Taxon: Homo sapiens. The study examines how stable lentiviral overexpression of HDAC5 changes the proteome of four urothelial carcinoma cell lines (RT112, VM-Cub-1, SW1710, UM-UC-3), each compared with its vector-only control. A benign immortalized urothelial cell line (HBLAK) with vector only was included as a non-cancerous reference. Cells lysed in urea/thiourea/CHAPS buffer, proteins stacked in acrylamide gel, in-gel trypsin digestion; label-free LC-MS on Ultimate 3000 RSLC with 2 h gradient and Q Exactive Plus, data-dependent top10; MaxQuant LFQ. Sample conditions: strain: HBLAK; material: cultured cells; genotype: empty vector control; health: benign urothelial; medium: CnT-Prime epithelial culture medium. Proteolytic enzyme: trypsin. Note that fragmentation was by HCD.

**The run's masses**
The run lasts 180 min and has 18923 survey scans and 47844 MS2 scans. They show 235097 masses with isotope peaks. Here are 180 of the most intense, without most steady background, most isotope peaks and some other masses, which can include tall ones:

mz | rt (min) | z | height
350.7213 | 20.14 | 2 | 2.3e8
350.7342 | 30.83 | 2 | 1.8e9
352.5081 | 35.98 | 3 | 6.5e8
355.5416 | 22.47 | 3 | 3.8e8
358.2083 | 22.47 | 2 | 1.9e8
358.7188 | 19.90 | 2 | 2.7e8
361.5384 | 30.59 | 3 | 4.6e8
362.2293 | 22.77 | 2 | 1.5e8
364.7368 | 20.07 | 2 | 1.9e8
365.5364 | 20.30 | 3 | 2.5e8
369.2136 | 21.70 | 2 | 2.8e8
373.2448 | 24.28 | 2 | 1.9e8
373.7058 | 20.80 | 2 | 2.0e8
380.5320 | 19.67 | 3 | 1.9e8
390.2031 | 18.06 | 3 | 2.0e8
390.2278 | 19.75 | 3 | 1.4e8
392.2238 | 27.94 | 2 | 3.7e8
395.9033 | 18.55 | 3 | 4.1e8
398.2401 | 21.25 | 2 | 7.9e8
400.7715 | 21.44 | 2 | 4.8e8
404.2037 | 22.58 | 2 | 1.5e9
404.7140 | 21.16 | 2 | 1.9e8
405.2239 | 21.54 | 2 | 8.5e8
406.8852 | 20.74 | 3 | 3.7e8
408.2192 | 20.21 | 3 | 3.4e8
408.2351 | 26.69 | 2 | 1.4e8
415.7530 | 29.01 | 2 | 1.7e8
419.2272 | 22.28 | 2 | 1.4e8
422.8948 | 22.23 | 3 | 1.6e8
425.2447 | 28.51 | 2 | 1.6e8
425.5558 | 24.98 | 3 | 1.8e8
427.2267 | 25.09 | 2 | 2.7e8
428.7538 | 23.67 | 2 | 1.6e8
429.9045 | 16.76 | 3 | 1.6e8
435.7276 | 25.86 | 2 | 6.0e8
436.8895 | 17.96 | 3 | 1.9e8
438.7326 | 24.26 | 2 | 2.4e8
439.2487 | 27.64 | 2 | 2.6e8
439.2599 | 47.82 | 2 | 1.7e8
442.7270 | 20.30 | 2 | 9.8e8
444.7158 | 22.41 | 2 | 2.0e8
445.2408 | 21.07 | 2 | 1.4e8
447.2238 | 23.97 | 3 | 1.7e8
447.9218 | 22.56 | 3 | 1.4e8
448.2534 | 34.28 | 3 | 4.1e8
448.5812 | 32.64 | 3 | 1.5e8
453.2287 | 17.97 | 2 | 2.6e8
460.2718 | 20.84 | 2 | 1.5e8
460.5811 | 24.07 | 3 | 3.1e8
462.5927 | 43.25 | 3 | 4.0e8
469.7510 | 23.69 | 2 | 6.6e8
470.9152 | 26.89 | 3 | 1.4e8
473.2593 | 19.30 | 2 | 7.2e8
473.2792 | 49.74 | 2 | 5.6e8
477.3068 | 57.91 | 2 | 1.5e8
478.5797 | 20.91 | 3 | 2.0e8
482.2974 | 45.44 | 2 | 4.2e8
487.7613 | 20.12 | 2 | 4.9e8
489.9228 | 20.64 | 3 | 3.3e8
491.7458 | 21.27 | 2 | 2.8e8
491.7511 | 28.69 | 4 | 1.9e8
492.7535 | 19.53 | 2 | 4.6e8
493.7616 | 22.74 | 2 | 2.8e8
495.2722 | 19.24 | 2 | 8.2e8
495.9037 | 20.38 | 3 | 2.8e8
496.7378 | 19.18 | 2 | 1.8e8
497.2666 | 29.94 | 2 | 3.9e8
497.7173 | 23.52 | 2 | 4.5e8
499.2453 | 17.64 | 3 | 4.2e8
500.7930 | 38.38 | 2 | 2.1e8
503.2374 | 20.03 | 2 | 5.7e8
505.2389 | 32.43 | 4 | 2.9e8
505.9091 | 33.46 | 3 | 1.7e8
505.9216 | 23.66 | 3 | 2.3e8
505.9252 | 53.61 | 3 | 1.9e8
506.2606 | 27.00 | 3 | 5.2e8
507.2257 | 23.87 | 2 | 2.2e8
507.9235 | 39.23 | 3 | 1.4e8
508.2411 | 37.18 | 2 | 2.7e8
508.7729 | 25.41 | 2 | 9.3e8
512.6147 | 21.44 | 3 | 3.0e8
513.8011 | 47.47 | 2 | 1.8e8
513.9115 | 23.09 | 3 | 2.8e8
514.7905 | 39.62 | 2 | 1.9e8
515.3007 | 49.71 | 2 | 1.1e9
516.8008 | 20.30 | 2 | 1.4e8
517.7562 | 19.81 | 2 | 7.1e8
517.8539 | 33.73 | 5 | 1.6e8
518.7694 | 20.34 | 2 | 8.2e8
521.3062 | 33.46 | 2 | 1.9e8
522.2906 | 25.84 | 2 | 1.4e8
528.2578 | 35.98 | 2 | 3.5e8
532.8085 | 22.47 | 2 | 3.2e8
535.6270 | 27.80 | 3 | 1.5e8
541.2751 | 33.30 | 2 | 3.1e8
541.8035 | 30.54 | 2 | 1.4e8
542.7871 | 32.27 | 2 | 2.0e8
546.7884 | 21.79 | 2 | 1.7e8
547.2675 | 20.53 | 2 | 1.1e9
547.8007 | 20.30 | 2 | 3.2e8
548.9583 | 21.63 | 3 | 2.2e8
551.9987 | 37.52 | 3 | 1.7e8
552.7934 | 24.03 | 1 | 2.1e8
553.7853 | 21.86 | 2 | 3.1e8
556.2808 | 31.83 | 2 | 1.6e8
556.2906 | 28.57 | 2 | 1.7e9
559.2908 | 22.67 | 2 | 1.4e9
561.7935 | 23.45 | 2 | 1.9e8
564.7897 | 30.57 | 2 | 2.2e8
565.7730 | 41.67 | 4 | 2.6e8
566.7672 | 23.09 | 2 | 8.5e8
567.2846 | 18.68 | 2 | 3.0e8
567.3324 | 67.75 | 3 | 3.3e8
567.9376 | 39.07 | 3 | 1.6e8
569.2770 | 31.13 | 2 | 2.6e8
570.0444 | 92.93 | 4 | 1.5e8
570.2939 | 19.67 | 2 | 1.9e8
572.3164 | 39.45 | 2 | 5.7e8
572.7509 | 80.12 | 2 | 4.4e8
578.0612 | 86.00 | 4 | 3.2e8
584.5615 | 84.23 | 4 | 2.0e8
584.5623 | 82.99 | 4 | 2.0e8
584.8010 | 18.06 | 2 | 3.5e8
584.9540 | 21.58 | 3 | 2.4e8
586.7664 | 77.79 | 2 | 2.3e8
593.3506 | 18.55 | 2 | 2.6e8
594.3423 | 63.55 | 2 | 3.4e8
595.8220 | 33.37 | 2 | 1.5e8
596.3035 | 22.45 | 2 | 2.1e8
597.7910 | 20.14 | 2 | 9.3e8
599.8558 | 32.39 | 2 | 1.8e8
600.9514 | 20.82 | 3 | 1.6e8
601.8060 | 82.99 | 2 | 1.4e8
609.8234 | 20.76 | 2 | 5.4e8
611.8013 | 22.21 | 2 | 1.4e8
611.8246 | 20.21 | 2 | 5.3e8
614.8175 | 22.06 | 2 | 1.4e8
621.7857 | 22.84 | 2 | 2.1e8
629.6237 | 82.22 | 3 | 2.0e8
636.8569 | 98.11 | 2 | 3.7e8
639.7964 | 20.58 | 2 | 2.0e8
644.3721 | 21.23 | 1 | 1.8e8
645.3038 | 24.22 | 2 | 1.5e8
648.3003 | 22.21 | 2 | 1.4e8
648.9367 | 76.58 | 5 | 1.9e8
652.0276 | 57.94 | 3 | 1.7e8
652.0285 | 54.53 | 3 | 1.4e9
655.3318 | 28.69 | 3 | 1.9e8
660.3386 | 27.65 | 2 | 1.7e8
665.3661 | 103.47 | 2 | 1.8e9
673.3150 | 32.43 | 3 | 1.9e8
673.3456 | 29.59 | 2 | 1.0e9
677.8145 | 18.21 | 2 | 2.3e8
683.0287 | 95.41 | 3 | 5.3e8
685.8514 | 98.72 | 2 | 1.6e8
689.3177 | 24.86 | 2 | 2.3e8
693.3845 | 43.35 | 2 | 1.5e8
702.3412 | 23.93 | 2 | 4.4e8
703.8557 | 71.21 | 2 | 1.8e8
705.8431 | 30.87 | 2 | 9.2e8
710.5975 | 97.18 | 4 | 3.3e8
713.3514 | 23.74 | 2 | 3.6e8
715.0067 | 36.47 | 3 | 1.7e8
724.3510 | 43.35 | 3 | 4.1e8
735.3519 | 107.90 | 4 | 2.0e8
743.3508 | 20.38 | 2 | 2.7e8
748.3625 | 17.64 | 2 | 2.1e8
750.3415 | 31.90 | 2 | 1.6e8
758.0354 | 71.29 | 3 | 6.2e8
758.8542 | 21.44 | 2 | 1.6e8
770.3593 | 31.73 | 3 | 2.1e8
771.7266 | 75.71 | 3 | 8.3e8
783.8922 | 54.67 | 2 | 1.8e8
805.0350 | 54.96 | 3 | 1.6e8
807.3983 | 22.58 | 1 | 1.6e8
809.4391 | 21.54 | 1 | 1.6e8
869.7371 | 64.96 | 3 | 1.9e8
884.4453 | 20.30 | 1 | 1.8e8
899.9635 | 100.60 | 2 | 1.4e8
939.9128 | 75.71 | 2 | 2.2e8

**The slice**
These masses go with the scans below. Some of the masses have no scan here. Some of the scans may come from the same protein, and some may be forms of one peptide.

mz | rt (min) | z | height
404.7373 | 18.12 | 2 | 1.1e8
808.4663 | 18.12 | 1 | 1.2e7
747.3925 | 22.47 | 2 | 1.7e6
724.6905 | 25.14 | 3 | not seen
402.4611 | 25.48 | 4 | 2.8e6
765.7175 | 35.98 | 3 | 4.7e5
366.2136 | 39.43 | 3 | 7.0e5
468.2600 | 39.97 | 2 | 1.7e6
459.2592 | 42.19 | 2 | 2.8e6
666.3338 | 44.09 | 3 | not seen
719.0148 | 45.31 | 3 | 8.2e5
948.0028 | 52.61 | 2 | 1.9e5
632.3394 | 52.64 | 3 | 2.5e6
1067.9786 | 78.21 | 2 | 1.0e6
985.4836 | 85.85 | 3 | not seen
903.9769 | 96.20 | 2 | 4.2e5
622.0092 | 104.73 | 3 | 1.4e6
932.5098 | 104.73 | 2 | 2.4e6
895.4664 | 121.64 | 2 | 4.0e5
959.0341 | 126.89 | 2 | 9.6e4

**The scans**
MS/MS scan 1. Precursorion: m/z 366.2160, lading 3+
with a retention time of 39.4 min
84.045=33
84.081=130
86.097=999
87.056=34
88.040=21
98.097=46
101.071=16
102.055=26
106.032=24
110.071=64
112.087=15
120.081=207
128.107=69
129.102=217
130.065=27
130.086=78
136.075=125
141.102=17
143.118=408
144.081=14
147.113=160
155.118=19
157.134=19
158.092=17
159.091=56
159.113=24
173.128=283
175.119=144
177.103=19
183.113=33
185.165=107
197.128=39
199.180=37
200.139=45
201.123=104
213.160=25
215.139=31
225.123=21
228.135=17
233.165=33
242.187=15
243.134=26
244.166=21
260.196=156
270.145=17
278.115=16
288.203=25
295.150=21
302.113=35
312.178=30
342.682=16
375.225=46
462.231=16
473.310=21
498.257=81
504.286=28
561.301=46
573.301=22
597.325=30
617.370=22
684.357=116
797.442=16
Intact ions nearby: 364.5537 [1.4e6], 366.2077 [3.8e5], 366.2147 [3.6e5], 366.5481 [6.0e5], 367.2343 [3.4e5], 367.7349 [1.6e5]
Ions assigned:
* 86.097 = imm. L/I
* 110.071 = imm. H
* 112.087 = imm. R-NH3
* 158.092 = y1-NH3
* 159.091 = imm. W
* 175.119 = y1
* 185.165 = a2
* 213.160 = b2
* 295.150 = y2-NH3
* 312.178 = y2
* 342.682 = y5++
* 498.257 = y3
* 597.325 = y4
* 684.357 = y5
* 797.442 = y6
Best hit: VLSLSVWHR
Estimated probability: 90%
Source protein: Synaptotagmin-like protein 1 (SYTL1, Q8IYJ3)

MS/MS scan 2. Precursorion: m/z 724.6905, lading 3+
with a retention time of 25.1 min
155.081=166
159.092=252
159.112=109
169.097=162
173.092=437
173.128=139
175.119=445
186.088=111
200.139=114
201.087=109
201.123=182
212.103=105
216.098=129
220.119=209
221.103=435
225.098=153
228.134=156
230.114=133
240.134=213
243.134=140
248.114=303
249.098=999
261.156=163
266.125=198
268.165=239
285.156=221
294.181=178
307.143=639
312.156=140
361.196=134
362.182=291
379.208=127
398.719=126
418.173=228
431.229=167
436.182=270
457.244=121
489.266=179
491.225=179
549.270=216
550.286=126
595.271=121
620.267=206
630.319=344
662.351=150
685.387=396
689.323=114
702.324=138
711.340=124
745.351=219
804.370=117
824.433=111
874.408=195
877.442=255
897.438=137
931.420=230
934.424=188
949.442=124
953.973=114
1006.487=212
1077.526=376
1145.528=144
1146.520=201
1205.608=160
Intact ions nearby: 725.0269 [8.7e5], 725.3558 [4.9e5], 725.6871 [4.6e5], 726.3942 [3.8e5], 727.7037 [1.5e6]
Ions assigned:
* 248.114 = b2-H2O
* 249.098 = b2-NH3
* 266.125 = b2
* 307.143 = y2
* 361.196 = b3-H2O
* 362.182 = b3-NH3
* 379.208 = b3
* 418.173 = y3-H2O
* 436.182 = y3
* 491.225 = b4-NH3
* 549.270 = y4
* 620.267 = b5-NH3
* 662.351 = y5
* 877.442 = y7
* 897.438 = y15++
* 949.442 = b8-H2O
* 953.973 = y16++
* 1006.487 = y8
* 1077.526 = y9
* 1205.608 = y10
Best hit: QHLEETTQKAESQLLEC[Carbamidomethyl]K
Estimated probability: 99%
Source protein: Nucleoprotein TPR (TPR, P12270)

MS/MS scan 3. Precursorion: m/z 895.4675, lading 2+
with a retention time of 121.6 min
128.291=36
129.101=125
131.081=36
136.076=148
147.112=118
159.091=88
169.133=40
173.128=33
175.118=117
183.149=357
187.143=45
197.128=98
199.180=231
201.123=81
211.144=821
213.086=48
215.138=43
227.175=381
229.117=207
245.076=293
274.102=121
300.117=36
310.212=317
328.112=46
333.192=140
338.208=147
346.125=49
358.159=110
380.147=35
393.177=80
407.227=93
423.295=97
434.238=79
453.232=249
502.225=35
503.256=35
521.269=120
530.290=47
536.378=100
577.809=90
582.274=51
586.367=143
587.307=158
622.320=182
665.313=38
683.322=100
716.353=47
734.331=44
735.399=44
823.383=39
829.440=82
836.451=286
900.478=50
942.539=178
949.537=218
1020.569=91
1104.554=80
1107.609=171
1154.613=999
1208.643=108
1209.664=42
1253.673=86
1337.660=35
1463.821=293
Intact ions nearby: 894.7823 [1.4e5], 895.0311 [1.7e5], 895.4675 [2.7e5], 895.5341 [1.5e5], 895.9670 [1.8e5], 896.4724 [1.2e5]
Ions assigned:
* 129.101 = y1-H2O
* 147.112 = y1
* 159.091 = imm. W
* 197.128 = a2
* 310.212 = a3
* 328.112 = internal DET-H2O
* 333.192 = y2
* 338.208 = b3
* 346.125 = internal DET
* 358.159 = internal LDE
* 434.238 = y3
* 453.232 = b4
* 503.256 = y4-H2O
* 521.269 = y4
* 582.274 = b5
* 622.320 = y5
* 665.313 = b6-H2O
* 683.322 = b6
* 735.399 = y6
* 823.383 = b8-H2O
* 836.451 = y7
* 949.537 = y8
* 1020.569 = y9
* 1107.609 = y10
* 1208.643 = y11
Best hit: [Gln->pyro-Glu]-QLLDETSAITLTSTWK
Estimated probability: 99%
Source protein: Transcription elongation regulator 1 (TCERG1, O14776)
Likely interfering peptide: LLVPLVPDLQDVAQLR/2 at m/z 895.03, with y1 175.118, b2 227.175, b4 423.295, b5 536.378, y5 586.367, y8 942.539, y10 1154.613, y11 1253.673, y13 1463.821

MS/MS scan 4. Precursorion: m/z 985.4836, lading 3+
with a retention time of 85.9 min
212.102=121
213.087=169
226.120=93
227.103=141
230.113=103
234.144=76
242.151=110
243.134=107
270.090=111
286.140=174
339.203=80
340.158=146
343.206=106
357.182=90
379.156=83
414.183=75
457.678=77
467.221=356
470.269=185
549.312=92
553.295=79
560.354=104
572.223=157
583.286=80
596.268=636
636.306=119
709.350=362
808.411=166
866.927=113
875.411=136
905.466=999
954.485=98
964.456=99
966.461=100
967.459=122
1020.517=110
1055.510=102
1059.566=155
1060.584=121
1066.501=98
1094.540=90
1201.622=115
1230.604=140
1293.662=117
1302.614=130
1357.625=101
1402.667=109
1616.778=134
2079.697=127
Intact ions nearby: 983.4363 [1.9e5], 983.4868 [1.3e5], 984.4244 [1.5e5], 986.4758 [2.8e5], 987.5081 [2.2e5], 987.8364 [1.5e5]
Ions assigned:
* 213.087 = b2-H2O
* 243.134 = internal EI
* 286.140 = internal STP
* 379.156 = internal SAYG
* 467.221 = b4
* 553.295 = y5
* 596.268 = b5
* 709.350 = b6
* 808.411 = y8
* 905.466 = y9
* 964.456 = b8-H2O
* 966.461 = b17-NH3++
* 1230.604 = y12
* 1293.662 = b11-NH3
* 1302.614 = b24-H2O++
* 1402.667 = y14
Best hit: [Acetyl]-STVHEILC[Carbamidomethyl]KLSLEGDHSTPPSAYGSVK
Estimated probability: 40%
Source protein: Annexin A2 (ANXA2, P07355) (or a close relative), if the peptide is right

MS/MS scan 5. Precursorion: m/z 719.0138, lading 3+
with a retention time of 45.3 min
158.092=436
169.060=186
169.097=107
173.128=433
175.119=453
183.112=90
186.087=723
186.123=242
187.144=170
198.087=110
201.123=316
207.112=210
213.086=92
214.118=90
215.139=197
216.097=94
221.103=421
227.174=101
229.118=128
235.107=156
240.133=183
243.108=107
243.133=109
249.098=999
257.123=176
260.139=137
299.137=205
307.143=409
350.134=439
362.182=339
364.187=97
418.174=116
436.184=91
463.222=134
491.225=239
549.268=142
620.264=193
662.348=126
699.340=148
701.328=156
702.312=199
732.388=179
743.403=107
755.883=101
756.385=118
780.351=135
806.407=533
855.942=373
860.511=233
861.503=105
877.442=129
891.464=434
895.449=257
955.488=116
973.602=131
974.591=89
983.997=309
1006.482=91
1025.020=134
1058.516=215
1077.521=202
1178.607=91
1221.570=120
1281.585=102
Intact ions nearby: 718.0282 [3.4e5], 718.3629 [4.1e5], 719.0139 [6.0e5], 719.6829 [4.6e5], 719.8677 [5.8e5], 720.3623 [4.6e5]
Against scan 2, this peptide measures about 17.03 Da lighter. Shared peaks include that scan's y2, y3, y4, y5, y7, y8 and y9. Shifted by that mass: scan 2's b2 to 249.098, b3 to 362.182.
Ions assigned:
* 221.103 = a2
* 249.098 = b2
* 307.143 = y2
* 362.182 = b3
* 418.174 = y3-H2O
* 436.184 = y3
* 491.225 = b4
* 549.268 = y4
* 620.264 = b5
* 662.348 = y5
* 877.442 = y7
* 1006.482 = y8
* 1077.521 = y9
Best hit: [Gln->pyro-Glu]-QHLEETTQKAESQLLEC[Carbamidomethyl]K
Estimated probability: 99%
Source protein: Nucleoprotein TPR (TPR, P12270)

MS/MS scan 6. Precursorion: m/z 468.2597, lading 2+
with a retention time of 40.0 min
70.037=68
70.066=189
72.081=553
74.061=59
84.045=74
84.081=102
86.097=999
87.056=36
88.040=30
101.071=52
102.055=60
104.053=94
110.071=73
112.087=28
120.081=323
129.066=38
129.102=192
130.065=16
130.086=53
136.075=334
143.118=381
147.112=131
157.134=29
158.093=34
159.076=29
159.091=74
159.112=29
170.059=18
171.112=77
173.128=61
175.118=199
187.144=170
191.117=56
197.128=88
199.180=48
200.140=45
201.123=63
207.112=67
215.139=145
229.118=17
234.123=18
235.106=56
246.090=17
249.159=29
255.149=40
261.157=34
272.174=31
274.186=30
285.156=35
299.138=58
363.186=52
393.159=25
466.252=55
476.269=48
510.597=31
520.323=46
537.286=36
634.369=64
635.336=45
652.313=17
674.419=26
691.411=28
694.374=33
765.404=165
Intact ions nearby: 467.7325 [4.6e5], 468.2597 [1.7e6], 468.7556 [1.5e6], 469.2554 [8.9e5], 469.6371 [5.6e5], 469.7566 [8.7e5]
Ions assigned:
* 72.081 = imm. V
* 87.056 = imm. N
* 104.053 = imm. M
* 112.087 = imm. R-NH3
* 120.081 = imm. F
* 143.118 = a2
* 158.093 = y1-NH3
* 171.112 = b2
* 175.118 = y1
* 274.186 = y2
* 393.159 = internal MNF
* 520.323 = y4
* 634.369 = y5
* 765.404 = y6
Best hit: AVMNFVVR
Estimated probability: 99%
Source protein: Multifunctional procollagen lysine hydroxylase and glycosyltransferase LH3 (PLOD3, O60568)

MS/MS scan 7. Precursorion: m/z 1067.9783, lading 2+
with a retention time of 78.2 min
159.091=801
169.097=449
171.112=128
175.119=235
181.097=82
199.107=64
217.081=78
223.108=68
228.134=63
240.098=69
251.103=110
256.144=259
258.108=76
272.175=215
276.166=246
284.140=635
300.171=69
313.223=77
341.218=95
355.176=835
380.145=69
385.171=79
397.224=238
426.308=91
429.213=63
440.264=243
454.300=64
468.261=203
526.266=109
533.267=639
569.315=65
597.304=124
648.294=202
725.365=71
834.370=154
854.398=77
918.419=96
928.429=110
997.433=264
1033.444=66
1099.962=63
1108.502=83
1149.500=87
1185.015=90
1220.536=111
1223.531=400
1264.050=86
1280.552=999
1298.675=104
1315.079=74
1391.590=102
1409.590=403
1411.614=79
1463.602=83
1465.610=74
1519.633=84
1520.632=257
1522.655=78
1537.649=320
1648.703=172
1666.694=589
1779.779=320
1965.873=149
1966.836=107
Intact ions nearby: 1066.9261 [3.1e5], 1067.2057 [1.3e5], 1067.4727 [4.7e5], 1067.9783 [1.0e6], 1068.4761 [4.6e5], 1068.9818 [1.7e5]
Ions assigned:
* 159.091 = imm. W
* 169.097 = b2
* 175.119 = y1
* 240.098 = internal EQ-H2O
* 256.144 = internal PW-CO
* 258.108 = internal EQ
* 272.175 = internal WI-CO
* 276.166 = y2
* 284.140 = internal PW
* 300.171 = internal WI
* 355.176 = b3
* 397.224 = internal PWI
* 429.213 = internal WIE
* 440.264 = a4
* 468.261 = b4
* 526.266 = internal PWIE
* 533.267 = y4
* 597.304 = b5
* 648.294 = y5
* 725.365 = b6
* 834.370 = y6
* 854.398 = b7
* 997.433 = y7
* 1223.531 = y9
* 1280.552 = y10
* 1391.590 = y11-H2O
* 1409.590 = y11
* 1519.633 = y12-H2O
* 1520.632 = y12-NH3
* 1537.649 = y12
* 1666.694 = y13
* 1779.779 = y14
* 1965.873 = y15
Best hit: APWIEQEGPEYWDQETR with an M+1 precursor
Estimated probability: 90%

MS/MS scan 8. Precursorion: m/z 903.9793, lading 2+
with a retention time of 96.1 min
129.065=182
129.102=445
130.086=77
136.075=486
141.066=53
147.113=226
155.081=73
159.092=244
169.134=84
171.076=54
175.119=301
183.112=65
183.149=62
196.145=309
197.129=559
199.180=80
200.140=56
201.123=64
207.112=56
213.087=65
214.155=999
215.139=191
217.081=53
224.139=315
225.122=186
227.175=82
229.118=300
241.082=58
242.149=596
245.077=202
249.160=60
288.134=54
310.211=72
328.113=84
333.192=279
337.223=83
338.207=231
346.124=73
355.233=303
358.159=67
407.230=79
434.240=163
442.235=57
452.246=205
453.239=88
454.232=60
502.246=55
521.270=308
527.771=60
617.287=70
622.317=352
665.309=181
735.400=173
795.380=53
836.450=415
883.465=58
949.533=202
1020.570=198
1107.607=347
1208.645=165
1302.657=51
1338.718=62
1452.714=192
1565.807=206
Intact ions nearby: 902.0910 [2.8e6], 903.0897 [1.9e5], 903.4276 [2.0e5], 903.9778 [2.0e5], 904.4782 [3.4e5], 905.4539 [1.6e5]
Compared with scan 3, the neutral mass is about 17.02 Da heavier. Recurring here: that scan's y4, y5, y6, y7, y8, y9, y10 and y11. Shifted by that mass: scan 3's b3 to 355.233.
Ions assigned:
* 129.102 = y1-H2O
* 130.086 = y1-NH3
* 147.113 = y1
* 159.092 = imm. W
* 197.129 = internal IT-H2O
* 199.180 = internal LL-CO
* 201.123 = internal LD-CO
* 214.155 = a2
* 215.139 = internal IT
* 217.081 = internal DE-CO
* 224.139 = b2-H2O
* 225.122 = b2-NH3
* 227.175 = internal LL
* 229.118 = internal LD
* 242.149 = b2
* 245.077 = internal DE
* 288.134 = internal TW
* 328.113 = internal DET-H2O
* 333.192 = y2
* 337.223 = b3-H2O
* 338.207 = b3-NH3
* 346.124 = internal DET
* 355.233 = b3
* 358.159 = internal LDE
* 434.240 = y3
* 452.246 = b4-H2O
* 453.239 = b4-NH3
* 521.270 = y4
* 622.317 = y5
* 735.400 = y6
* 836.450 = y7
* 949.533 = y8
* 1020.570 = y9
* 1107.607 = y10
* 1208.645 = y11
* 1452.714 = y13
* 1565.807 = y14
Best hit: QLLDETSAITLTSTWK
Estimated probability: 99%
Source protein: Transcription elongation regulator 1 (TCERG1, O14776)

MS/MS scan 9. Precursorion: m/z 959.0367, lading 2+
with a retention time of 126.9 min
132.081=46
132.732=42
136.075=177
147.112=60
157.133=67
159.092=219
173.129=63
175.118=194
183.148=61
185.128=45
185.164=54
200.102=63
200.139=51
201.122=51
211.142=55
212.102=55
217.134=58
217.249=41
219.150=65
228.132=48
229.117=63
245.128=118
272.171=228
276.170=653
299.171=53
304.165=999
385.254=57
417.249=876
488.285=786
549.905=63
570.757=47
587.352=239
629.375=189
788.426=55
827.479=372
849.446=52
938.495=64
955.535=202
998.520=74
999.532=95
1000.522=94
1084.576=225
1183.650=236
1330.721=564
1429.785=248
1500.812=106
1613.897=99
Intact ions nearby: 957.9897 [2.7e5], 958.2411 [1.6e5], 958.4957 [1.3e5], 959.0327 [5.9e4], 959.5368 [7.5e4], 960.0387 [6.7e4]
Ions assigned:
* 157.133 = internal LA-CO
* 175.118 = y1
* 183.148 = internal LP-CO
* 185.128 = internal LA
* 201.122 = internal VE-CO
* 211.142 = internal LP
* 217.134 = internal PF-CO
* 229.117 = internal VE
* 245.128 = internal PF
* 272.171 = y2
* 276.170 = a2
* 304.165 = b2
* 385.254 = y3
* 417.249 = b3
* 488.285 = b4
* 587.352 = b5
* 629.375 = y5
* 827.479 = y7
* 938.495 = y8-NH3
* 955.535 = y8
* 1084.576 = y9
* 1183.650 = y10
* 1330.721 = y11
* 1429.785 = y12
* 1500.812 = y13
* 1613.897 = y14
Best hit: [Carbamidomethyl]-VFLAVFVEQPTPFLPR
Estimated probability: 70%
Source protein: Multifunctional procollagen lysine hydroxylase and glycosyltransferase LH3 (PLOD3, O60568), if the peptide is right

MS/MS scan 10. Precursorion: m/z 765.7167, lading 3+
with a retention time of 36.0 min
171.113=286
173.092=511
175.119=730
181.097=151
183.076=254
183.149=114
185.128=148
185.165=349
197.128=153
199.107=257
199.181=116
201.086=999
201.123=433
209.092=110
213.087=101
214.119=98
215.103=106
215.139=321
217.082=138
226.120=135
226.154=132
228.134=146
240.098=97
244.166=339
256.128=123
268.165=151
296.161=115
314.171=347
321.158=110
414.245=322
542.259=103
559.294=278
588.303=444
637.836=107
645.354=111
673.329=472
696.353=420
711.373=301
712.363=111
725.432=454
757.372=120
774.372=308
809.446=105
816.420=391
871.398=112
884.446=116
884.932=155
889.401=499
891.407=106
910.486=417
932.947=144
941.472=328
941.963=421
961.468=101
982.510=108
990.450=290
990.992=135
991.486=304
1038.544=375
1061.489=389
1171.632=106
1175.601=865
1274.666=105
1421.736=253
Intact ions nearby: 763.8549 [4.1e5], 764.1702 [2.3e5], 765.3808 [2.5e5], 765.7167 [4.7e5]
Ions assigned:
* 173.092 = a2
* 175.119 = y1
* 183.076 = b2-H2O
* 185.128 = internal AI
* 197.128 = internal TL-H2O
* 201.086 = b2
* 215.103 = internal VN[Deamidated]
* 215.139 = internal TL
* 296.161 = b3-H2O
* 314.171 = b3
* 559.294 = y5
* 588.303 = y10++
* 637.836 = y11++
* 696.353 = y6
* 711.373 = y12++
* 884.446 = y15++
* 910.486 = y8
* 932.947 = b16++
* 991.486 = y17++
* 1038.544 = y9
* 1175.601 = y10
* 1274.666 = y11
* 1421.736 = y12
Best hit: EAIVN[Deamidated]SC[Carbamidomethyl]VFVHQTLHQANAR
Estimated probability: 70%
Alternatives: EAIVNSC[Carbamidomethyl]VFVHQTLHQANAR with an M+1 precursor (prob. 10%)
Source protein: Cytoplasmic dynein 1 heavy chain 1 (DYNC1H1, Q14204), if the peptide is right

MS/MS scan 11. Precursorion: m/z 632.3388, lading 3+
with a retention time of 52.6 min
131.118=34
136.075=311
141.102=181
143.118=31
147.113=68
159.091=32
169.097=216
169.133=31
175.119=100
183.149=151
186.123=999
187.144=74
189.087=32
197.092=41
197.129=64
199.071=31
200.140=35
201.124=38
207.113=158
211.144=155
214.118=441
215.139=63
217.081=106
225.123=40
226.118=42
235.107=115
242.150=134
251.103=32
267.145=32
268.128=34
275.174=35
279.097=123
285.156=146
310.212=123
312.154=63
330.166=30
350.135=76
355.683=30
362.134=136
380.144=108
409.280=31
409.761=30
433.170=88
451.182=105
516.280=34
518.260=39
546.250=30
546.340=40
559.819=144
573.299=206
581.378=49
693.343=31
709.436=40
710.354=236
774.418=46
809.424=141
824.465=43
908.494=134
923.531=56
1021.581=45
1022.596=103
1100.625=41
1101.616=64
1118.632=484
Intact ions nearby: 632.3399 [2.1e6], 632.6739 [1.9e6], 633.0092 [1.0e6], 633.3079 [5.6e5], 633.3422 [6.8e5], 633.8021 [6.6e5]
Ions assigned:
* 136.075 = imm. Y
* 147.113 = y1
* 183.149 = internal LP-CO
* 186.123 = a2
* 187.144 = internal TL-CO
* 189.087 = internal DT-CO
* 197.092 = b2-NH3
* 197.129 = internal TL-H2O
* 199.071 = internal DT-H2O
* 207.113 = internal AY-CO
* 211.144 = internal LP
* 214.118 = b2
* 215.139 = internal TL
* 217.081 = internal DT
* 235.107 = internal AY
* 251.103 = internal YD-CO
* 267.145 = b3-H2O
* 268.128 = b3-NH3
* 279.097 = internal YD
* 285.156 = b3
* 310.212 = internal PIV
* 312.154 = internal DTL-H2O
* 330.166 = internal DTL
* 350.135 = internal AYD
* 355.683 = y7++
* 362.134 = internal YDT-H2O
* 380.144 = internal YDT
* 409.280 = internal PIVV
* 451.182 = internal AYDT
* 516.280 = y5
* 546.340 = internal PIVVH
* 559.819 = y11++
* 573.299 = y6
* 710.354 = y7
* 809.424 = y8
* 908.494 = y9
* 1021.581 = y10
* 1100.625 = y11-H2O
* 1118.632 = y11
Best hit: NVAYDTLPIVVHGNGPTK
Estimated probability: 99%
Source protein: Multifunctional procollagen lysine hydroxylase and glycosyltransferase LH3 (PLOD3, O60568)
Likely interfering peptide: LQVVDQPLPVR/2 at m/z 632.37, with y1 175.119, b2 242.150, y5 581.378, y6 709.436, y7 824.465, y8 923.531, y9 1022.596

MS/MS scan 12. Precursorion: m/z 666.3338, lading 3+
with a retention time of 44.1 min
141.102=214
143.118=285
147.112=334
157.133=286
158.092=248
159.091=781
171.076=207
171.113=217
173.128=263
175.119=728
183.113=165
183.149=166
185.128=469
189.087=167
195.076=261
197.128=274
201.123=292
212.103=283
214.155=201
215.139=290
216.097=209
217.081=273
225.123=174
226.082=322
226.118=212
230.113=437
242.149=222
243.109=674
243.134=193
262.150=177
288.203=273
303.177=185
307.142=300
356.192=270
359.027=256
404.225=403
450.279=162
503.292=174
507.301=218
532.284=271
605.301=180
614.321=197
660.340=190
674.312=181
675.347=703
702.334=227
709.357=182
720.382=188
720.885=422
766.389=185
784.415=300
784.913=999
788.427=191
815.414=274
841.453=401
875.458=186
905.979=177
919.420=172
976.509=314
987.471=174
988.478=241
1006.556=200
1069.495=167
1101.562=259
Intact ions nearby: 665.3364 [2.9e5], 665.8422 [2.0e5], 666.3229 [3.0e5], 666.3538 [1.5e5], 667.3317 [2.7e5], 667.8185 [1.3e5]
Ions assigned:
* 147.112 = y1
* 189.087 = a2
* 217.081 = b2
* 450.279 = y3
* 605.301 = y5-NH3
* 660.340 = precursor-H2O+++
* 702.334 = b6
* 709.357 = y6
* 815.414 = b7
* 1069.495 = y9
Best hit: TDLEKDIISD[Carbamidomethyl]TSGDFRK
Estimated probability: 20%
Alternatives: TDLEKDIISDTSGD[Carbamidomethyl]FRK (prob. 15%)
Source protein: Annexin A2 (ANXA2, P07355) (or a close relative), if the peptide is right

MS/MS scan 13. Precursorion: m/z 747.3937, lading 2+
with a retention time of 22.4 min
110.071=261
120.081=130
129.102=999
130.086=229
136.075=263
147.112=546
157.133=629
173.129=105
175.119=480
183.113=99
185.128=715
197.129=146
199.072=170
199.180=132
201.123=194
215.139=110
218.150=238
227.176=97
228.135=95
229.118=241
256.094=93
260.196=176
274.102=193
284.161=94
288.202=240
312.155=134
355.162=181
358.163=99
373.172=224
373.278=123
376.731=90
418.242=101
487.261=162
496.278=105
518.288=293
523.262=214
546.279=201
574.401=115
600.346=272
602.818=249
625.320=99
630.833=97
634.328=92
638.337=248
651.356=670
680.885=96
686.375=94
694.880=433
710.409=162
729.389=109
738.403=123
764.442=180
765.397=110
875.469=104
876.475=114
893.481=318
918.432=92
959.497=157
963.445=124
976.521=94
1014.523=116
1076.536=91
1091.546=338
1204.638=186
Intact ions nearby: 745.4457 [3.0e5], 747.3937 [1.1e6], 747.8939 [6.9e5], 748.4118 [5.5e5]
Ions assigned:
* 129.102 = y1-H2O
* 130.086 = y1-NH3
* 136.075 = imm. Y
* 147.112 = y1
* 157.133 = a2
* 185.128 = b2
* 634.328 = y5-NH3
* 651.356 = y5
* 764.442 = y6
* 875.469 = y7-H2O
* 876.475 = y7-H2O isotope
* 893.481 = y7
Best hit: LALDM[Carbamidomethyl]EINAYRK
Estimated probability: 35%
Source protein: Lamin-B2 (LMNB2, Q03252), if the peptide is right

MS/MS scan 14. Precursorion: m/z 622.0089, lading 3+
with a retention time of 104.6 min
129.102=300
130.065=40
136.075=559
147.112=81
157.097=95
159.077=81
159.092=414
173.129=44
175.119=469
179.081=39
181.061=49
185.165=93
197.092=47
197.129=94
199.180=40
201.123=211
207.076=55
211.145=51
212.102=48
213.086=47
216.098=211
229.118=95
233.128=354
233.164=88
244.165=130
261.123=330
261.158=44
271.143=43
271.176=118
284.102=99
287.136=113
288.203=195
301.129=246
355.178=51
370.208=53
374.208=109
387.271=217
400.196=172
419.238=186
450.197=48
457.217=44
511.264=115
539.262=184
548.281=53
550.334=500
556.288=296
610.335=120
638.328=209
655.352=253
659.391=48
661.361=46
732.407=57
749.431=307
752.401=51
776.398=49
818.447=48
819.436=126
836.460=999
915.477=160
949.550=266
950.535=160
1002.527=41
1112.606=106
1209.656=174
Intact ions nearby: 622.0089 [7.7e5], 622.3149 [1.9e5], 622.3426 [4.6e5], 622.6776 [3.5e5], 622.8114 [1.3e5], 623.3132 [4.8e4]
Ions assigned:
* 129.102 = a2
* 136.075 = imm. Y
* 157.097 = b2
* 159.092 = imm. W
* 173.129 = internal IS-CO
* 175.119 = y1
* 197.129 = internal VP
* 201.123 = internal IS
* 216.098 = internal SQ
* 233.128 = internal PY-CO
* 261.123 = internal PY
* 271.176 = y2-NH3
* 287.136 = internal SQA
* 288.203 = y2
* 301.129 = internal WN
* 374.208 = internal PYI
* 387.271 = y3
* 400.196 = internal VWN
* 450.197 = internal SQAY
* 457.217 = internal GVWN
* 539.262 = b5-NH3
* 550.334 = y4
* 556.288 = b5
* 638.328 = b6-NH3
* 655.352 = b6
* 732.407 = y6-NH3
* 749.431 = y6
* 752.401 = b7
* 818.447 = y7-H2O
* 819.436 = y7-NH3
* 836.460 = y7
* 915.477 = b8
* 949.550 = y8
* 1112.606 = y9
* 1209.656 = y10
Best hit: VGVWNVPYISQAYVIR
Estimated probability: 99%
Source protein: Multifunctional procollagen lysine hydroxylase and glycosyltransferase LH3 (PLOD3, O60568)

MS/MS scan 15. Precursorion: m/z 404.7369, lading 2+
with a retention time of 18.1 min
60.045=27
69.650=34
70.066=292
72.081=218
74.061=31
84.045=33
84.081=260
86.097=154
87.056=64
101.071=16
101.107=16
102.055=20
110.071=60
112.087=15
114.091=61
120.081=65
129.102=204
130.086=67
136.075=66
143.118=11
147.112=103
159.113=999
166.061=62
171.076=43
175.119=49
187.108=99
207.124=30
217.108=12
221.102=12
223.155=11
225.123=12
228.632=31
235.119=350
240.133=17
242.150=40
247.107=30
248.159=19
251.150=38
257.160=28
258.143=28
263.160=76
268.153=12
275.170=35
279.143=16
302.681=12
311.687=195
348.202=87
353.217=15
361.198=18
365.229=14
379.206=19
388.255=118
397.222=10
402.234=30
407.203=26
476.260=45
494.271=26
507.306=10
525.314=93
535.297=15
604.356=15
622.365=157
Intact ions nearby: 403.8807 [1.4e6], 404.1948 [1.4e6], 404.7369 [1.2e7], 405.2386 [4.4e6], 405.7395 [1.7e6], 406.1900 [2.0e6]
Ions assigned:
* 60.045 = a1
* 70.066 = imm. P
* 72.081 = imm. V
* 84.045 = imm. Q-NH3
* 84.081 = imm. K-NH3
* 86.097 = imm. L/I
* 101.071 = imm. Q
* 101.107 = imm. K
* 110.071 = imm. H
* 129.102 = y1-H2O
* 130.086 = y1-NH3
* 147.112 = y1
* 159.113 = a2
* 187.108 = b2
* 207.124 = internal PH-CO
* 223.155 = internal HL-CO
* 235.119 = internal PH
* 242.150 = internal LQ
* 251.150 = internal HL
* 257.160 = y2-H2O
* 258.143 = y2-NH3
* 263.160 = y4++
* 275.170 = y2
* 311.687 = y5++
* 348.202 = internal PHL
* 379.206 = internal HLQ
* 388.255 = y3
* 476.260 = internal PHLQ
* 507.306 = y4-H2O
* 525.314 = y4
* 622.365 = y5
Best hit: SVPHLQK
Estimated probability: 99%
Source protein: Annexin A2 (ANXA2, P07355) (or a close relative)

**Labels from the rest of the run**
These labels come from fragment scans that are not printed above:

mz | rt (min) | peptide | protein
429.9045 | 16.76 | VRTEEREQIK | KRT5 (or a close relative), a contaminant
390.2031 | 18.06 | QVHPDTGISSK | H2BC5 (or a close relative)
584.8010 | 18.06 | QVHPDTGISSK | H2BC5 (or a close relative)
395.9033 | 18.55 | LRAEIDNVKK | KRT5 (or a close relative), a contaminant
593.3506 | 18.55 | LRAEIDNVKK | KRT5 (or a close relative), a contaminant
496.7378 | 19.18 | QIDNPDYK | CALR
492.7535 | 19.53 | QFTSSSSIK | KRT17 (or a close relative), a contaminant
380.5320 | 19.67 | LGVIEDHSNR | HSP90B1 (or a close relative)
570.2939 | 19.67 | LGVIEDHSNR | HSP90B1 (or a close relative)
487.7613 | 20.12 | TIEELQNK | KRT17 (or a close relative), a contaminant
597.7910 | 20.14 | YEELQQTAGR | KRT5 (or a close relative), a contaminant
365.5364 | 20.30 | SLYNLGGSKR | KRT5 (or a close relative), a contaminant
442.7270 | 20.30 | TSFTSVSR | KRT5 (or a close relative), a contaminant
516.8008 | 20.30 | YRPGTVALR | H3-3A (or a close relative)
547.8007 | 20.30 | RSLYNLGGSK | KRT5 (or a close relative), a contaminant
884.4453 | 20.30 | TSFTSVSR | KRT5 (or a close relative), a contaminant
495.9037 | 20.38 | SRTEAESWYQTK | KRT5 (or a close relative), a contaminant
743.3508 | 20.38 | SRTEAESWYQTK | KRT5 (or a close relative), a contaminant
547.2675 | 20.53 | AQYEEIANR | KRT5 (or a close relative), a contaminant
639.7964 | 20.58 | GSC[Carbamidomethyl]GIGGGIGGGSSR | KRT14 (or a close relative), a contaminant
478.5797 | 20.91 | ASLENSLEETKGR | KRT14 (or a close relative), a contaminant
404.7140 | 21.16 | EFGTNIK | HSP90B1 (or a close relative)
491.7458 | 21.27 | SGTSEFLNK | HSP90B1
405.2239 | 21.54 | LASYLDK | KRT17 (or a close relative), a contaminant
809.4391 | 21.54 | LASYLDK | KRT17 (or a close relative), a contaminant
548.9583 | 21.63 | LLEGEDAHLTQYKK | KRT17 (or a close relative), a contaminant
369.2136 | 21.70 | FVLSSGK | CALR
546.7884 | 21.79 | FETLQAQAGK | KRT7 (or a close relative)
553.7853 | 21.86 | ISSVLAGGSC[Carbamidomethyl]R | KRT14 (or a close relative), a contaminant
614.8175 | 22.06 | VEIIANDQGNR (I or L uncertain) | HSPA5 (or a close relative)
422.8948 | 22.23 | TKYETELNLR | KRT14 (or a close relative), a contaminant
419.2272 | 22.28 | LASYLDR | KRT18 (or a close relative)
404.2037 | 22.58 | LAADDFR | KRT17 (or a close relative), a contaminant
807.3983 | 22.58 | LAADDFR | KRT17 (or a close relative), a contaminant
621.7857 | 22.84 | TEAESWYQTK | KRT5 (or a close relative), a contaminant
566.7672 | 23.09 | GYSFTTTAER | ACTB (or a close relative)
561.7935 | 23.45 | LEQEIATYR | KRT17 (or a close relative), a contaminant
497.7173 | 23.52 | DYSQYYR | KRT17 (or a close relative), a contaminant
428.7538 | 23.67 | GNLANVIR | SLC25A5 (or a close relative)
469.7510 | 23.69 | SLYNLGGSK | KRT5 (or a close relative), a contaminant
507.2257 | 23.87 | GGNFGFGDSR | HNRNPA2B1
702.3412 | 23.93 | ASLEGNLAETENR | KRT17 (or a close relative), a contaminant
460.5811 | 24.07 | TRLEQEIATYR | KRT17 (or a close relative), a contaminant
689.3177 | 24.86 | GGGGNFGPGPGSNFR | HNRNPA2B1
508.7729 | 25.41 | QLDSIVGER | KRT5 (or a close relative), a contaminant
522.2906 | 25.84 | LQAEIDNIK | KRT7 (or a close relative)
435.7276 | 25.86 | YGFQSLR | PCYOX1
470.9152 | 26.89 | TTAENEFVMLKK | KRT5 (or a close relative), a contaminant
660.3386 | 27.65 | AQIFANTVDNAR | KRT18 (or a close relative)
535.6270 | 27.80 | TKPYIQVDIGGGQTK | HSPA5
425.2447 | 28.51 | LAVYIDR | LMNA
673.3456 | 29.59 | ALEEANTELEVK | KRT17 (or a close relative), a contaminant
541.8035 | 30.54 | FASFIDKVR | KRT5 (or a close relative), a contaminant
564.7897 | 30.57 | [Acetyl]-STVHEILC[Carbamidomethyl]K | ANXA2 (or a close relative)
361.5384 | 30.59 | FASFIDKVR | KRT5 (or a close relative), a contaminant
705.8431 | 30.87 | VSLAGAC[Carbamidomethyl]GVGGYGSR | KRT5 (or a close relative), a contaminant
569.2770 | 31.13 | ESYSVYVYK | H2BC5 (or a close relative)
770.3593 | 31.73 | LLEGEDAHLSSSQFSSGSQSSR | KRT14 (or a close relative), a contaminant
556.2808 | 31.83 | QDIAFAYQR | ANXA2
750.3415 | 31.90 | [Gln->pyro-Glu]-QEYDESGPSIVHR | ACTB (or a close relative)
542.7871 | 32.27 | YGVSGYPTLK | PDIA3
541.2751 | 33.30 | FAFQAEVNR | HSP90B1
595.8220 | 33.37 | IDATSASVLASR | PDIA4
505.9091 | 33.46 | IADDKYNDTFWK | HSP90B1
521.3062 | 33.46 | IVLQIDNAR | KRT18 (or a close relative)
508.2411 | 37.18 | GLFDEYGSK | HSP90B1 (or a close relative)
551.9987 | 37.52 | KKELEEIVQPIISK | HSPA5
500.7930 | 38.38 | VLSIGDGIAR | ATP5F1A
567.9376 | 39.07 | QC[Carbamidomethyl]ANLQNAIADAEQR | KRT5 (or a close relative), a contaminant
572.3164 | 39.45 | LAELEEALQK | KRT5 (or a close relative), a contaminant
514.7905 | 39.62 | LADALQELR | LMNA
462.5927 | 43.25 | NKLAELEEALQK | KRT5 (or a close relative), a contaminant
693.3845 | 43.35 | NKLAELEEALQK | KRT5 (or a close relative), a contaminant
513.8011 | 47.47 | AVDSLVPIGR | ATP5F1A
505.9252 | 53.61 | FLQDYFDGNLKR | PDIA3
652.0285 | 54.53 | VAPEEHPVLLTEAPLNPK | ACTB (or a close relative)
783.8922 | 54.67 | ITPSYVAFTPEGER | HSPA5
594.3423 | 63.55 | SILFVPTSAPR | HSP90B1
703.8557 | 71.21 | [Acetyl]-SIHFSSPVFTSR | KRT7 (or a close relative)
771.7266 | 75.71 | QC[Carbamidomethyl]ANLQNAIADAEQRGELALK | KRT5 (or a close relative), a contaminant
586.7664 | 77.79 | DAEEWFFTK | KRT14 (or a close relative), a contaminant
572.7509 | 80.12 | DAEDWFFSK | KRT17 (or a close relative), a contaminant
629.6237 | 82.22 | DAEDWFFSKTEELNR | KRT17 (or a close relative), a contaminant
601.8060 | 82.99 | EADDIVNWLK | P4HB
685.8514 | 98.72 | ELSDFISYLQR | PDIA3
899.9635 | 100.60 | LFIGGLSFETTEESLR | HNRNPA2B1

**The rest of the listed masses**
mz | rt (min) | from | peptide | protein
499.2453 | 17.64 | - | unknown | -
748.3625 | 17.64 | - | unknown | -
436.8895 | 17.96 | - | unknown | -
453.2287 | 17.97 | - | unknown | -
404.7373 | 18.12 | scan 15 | SVPHLQK | ANXA2 (or a close relative)
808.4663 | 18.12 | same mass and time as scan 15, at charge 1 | SVPHLQK | ANXA2 (or a close relative)
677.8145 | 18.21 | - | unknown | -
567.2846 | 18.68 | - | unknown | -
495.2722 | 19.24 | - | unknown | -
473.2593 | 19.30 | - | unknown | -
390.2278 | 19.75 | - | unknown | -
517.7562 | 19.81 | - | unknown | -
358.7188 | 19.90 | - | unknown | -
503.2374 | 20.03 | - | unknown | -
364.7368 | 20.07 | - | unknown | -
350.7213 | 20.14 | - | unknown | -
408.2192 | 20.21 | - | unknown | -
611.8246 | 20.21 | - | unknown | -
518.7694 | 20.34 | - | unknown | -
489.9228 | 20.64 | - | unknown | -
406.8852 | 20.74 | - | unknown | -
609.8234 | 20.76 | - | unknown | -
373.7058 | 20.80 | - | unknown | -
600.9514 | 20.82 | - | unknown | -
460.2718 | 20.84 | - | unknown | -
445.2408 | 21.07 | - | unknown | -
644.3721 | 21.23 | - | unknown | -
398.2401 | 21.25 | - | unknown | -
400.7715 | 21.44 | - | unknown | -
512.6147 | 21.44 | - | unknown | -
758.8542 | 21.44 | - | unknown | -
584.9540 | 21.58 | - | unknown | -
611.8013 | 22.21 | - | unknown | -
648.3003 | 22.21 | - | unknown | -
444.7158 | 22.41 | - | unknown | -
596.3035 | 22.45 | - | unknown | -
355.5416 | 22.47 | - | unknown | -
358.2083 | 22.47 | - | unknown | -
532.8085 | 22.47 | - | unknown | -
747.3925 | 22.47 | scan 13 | LALDM[Carbamidomethyl]EINAYRK (only a guess) | LMNB2, if the peptide is right
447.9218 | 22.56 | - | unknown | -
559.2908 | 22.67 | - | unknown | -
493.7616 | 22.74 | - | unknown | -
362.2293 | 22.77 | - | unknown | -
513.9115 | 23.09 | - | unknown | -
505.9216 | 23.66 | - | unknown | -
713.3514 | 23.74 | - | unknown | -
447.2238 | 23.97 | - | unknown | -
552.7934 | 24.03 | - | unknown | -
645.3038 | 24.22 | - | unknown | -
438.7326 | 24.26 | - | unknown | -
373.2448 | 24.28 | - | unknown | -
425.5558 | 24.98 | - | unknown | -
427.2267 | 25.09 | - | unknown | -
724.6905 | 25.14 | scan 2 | QHLEETTQKAESQLLEC[Carbamidomethyl]K | TPR
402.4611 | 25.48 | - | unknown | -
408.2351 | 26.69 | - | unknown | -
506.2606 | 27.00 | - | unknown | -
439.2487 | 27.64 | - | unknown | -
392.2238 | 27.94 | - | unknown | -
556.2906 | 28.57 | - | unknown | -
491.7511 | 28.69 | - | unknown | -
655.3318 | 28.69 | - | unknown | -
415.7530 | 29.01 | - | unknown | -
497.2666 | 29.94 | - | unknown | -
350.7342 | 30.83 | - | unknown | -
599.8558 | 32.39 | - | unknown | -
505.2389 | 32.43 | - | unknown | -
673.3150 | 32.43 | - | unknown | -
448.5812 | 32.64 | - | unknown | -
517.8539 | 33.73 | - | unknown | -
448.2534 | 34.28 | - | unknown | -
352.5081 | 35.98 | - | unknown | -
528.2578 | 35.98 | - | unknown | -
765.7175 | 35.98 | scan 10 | EAIVN[Deamidated]SC[Carbamidomethyl]VFVHQTLHQANAR (uncertain) | DYNC1H1, if the peptide is right
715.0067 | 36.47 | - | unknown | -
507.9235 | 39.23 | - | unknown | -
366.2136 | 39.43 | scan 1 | VLSLSVWHR | SYTL1
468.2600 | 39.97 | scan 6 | AVMNFVVR | PLOD3
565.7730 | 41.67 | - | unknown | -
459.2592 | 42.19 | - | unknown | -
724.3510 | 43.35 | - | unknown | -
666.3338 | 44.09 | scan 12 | TDLEKDIISD[Carbamidomethyl]TSGDFRK (only a guess) | ANXA2 (or a close relative), if the peptide is right
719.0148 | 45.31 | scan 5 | [Gln->pyro-Glu]-QHLEETTQKAESQLLEC[Carbamidomethyl]K | TPR
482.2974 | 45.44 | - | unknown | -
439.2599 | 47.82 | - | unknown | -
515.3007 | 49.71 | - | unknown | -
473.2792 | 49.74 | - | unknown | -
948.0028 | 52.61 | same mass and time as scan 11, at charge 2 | NVAYDTLPIVVHGNGPTK | PLOD3
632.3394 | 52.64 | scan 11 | NVAYDTLPIVVHGNGPTK | PLOD3
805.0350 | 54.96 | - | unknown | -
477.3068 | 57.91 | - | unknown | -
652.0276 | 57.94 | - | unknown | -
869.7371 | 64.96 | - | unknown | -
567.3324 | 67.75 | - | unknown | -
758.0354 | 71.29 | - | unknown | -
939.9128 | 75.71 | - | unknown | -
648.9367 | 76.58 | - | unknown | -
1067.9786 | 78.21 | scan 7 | APWIEQEGPEYWDQETR with an M+1 precursor | -
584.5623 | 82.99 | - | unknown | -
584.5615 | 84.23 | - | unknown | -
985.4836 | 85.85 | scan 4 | [Acetyl]-STVHEILC[Carbamidomethyl]KLSLEGDHSTPPSAYGSVK (only a guess) | ANXA2 (or a close relative), if the peptide is right
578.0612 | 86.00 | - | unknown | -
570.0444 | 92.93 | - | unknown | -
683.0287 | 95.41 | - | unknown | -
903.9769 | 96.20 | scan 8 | QLLDETSAITLTSTWK | TCERG1
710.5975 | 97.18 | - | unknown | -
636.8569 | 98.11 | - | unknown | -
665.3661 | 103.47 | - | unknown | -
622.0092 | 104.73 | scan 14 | VGVWNVPYISQAYVIR | PLOD3
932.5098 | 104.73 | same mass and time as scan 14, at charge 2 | VGVWNVPYISQAYVIR | PLOD3
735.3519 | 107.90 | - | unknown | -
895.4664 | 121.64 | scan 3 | [Gln->pyro-Glu]-QLLDETSAITLTSTWK | TCERG1
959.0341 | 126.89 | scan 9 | [Carbamidomethyl]-VFLAVFVEQPTPFLPR (uncertain) | PLOD3, if the peptide is right

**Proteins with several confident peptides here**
- Scans 6, 11 and 14: 3 peptides of Multifunctional procollagen lysine hydroxylase and glycosyltransferase LH3 (PLOD3, O60568). These scans cover residues 242-259, 453-468 and 648-655 of its 738 residues. Scan 9 may belong here too.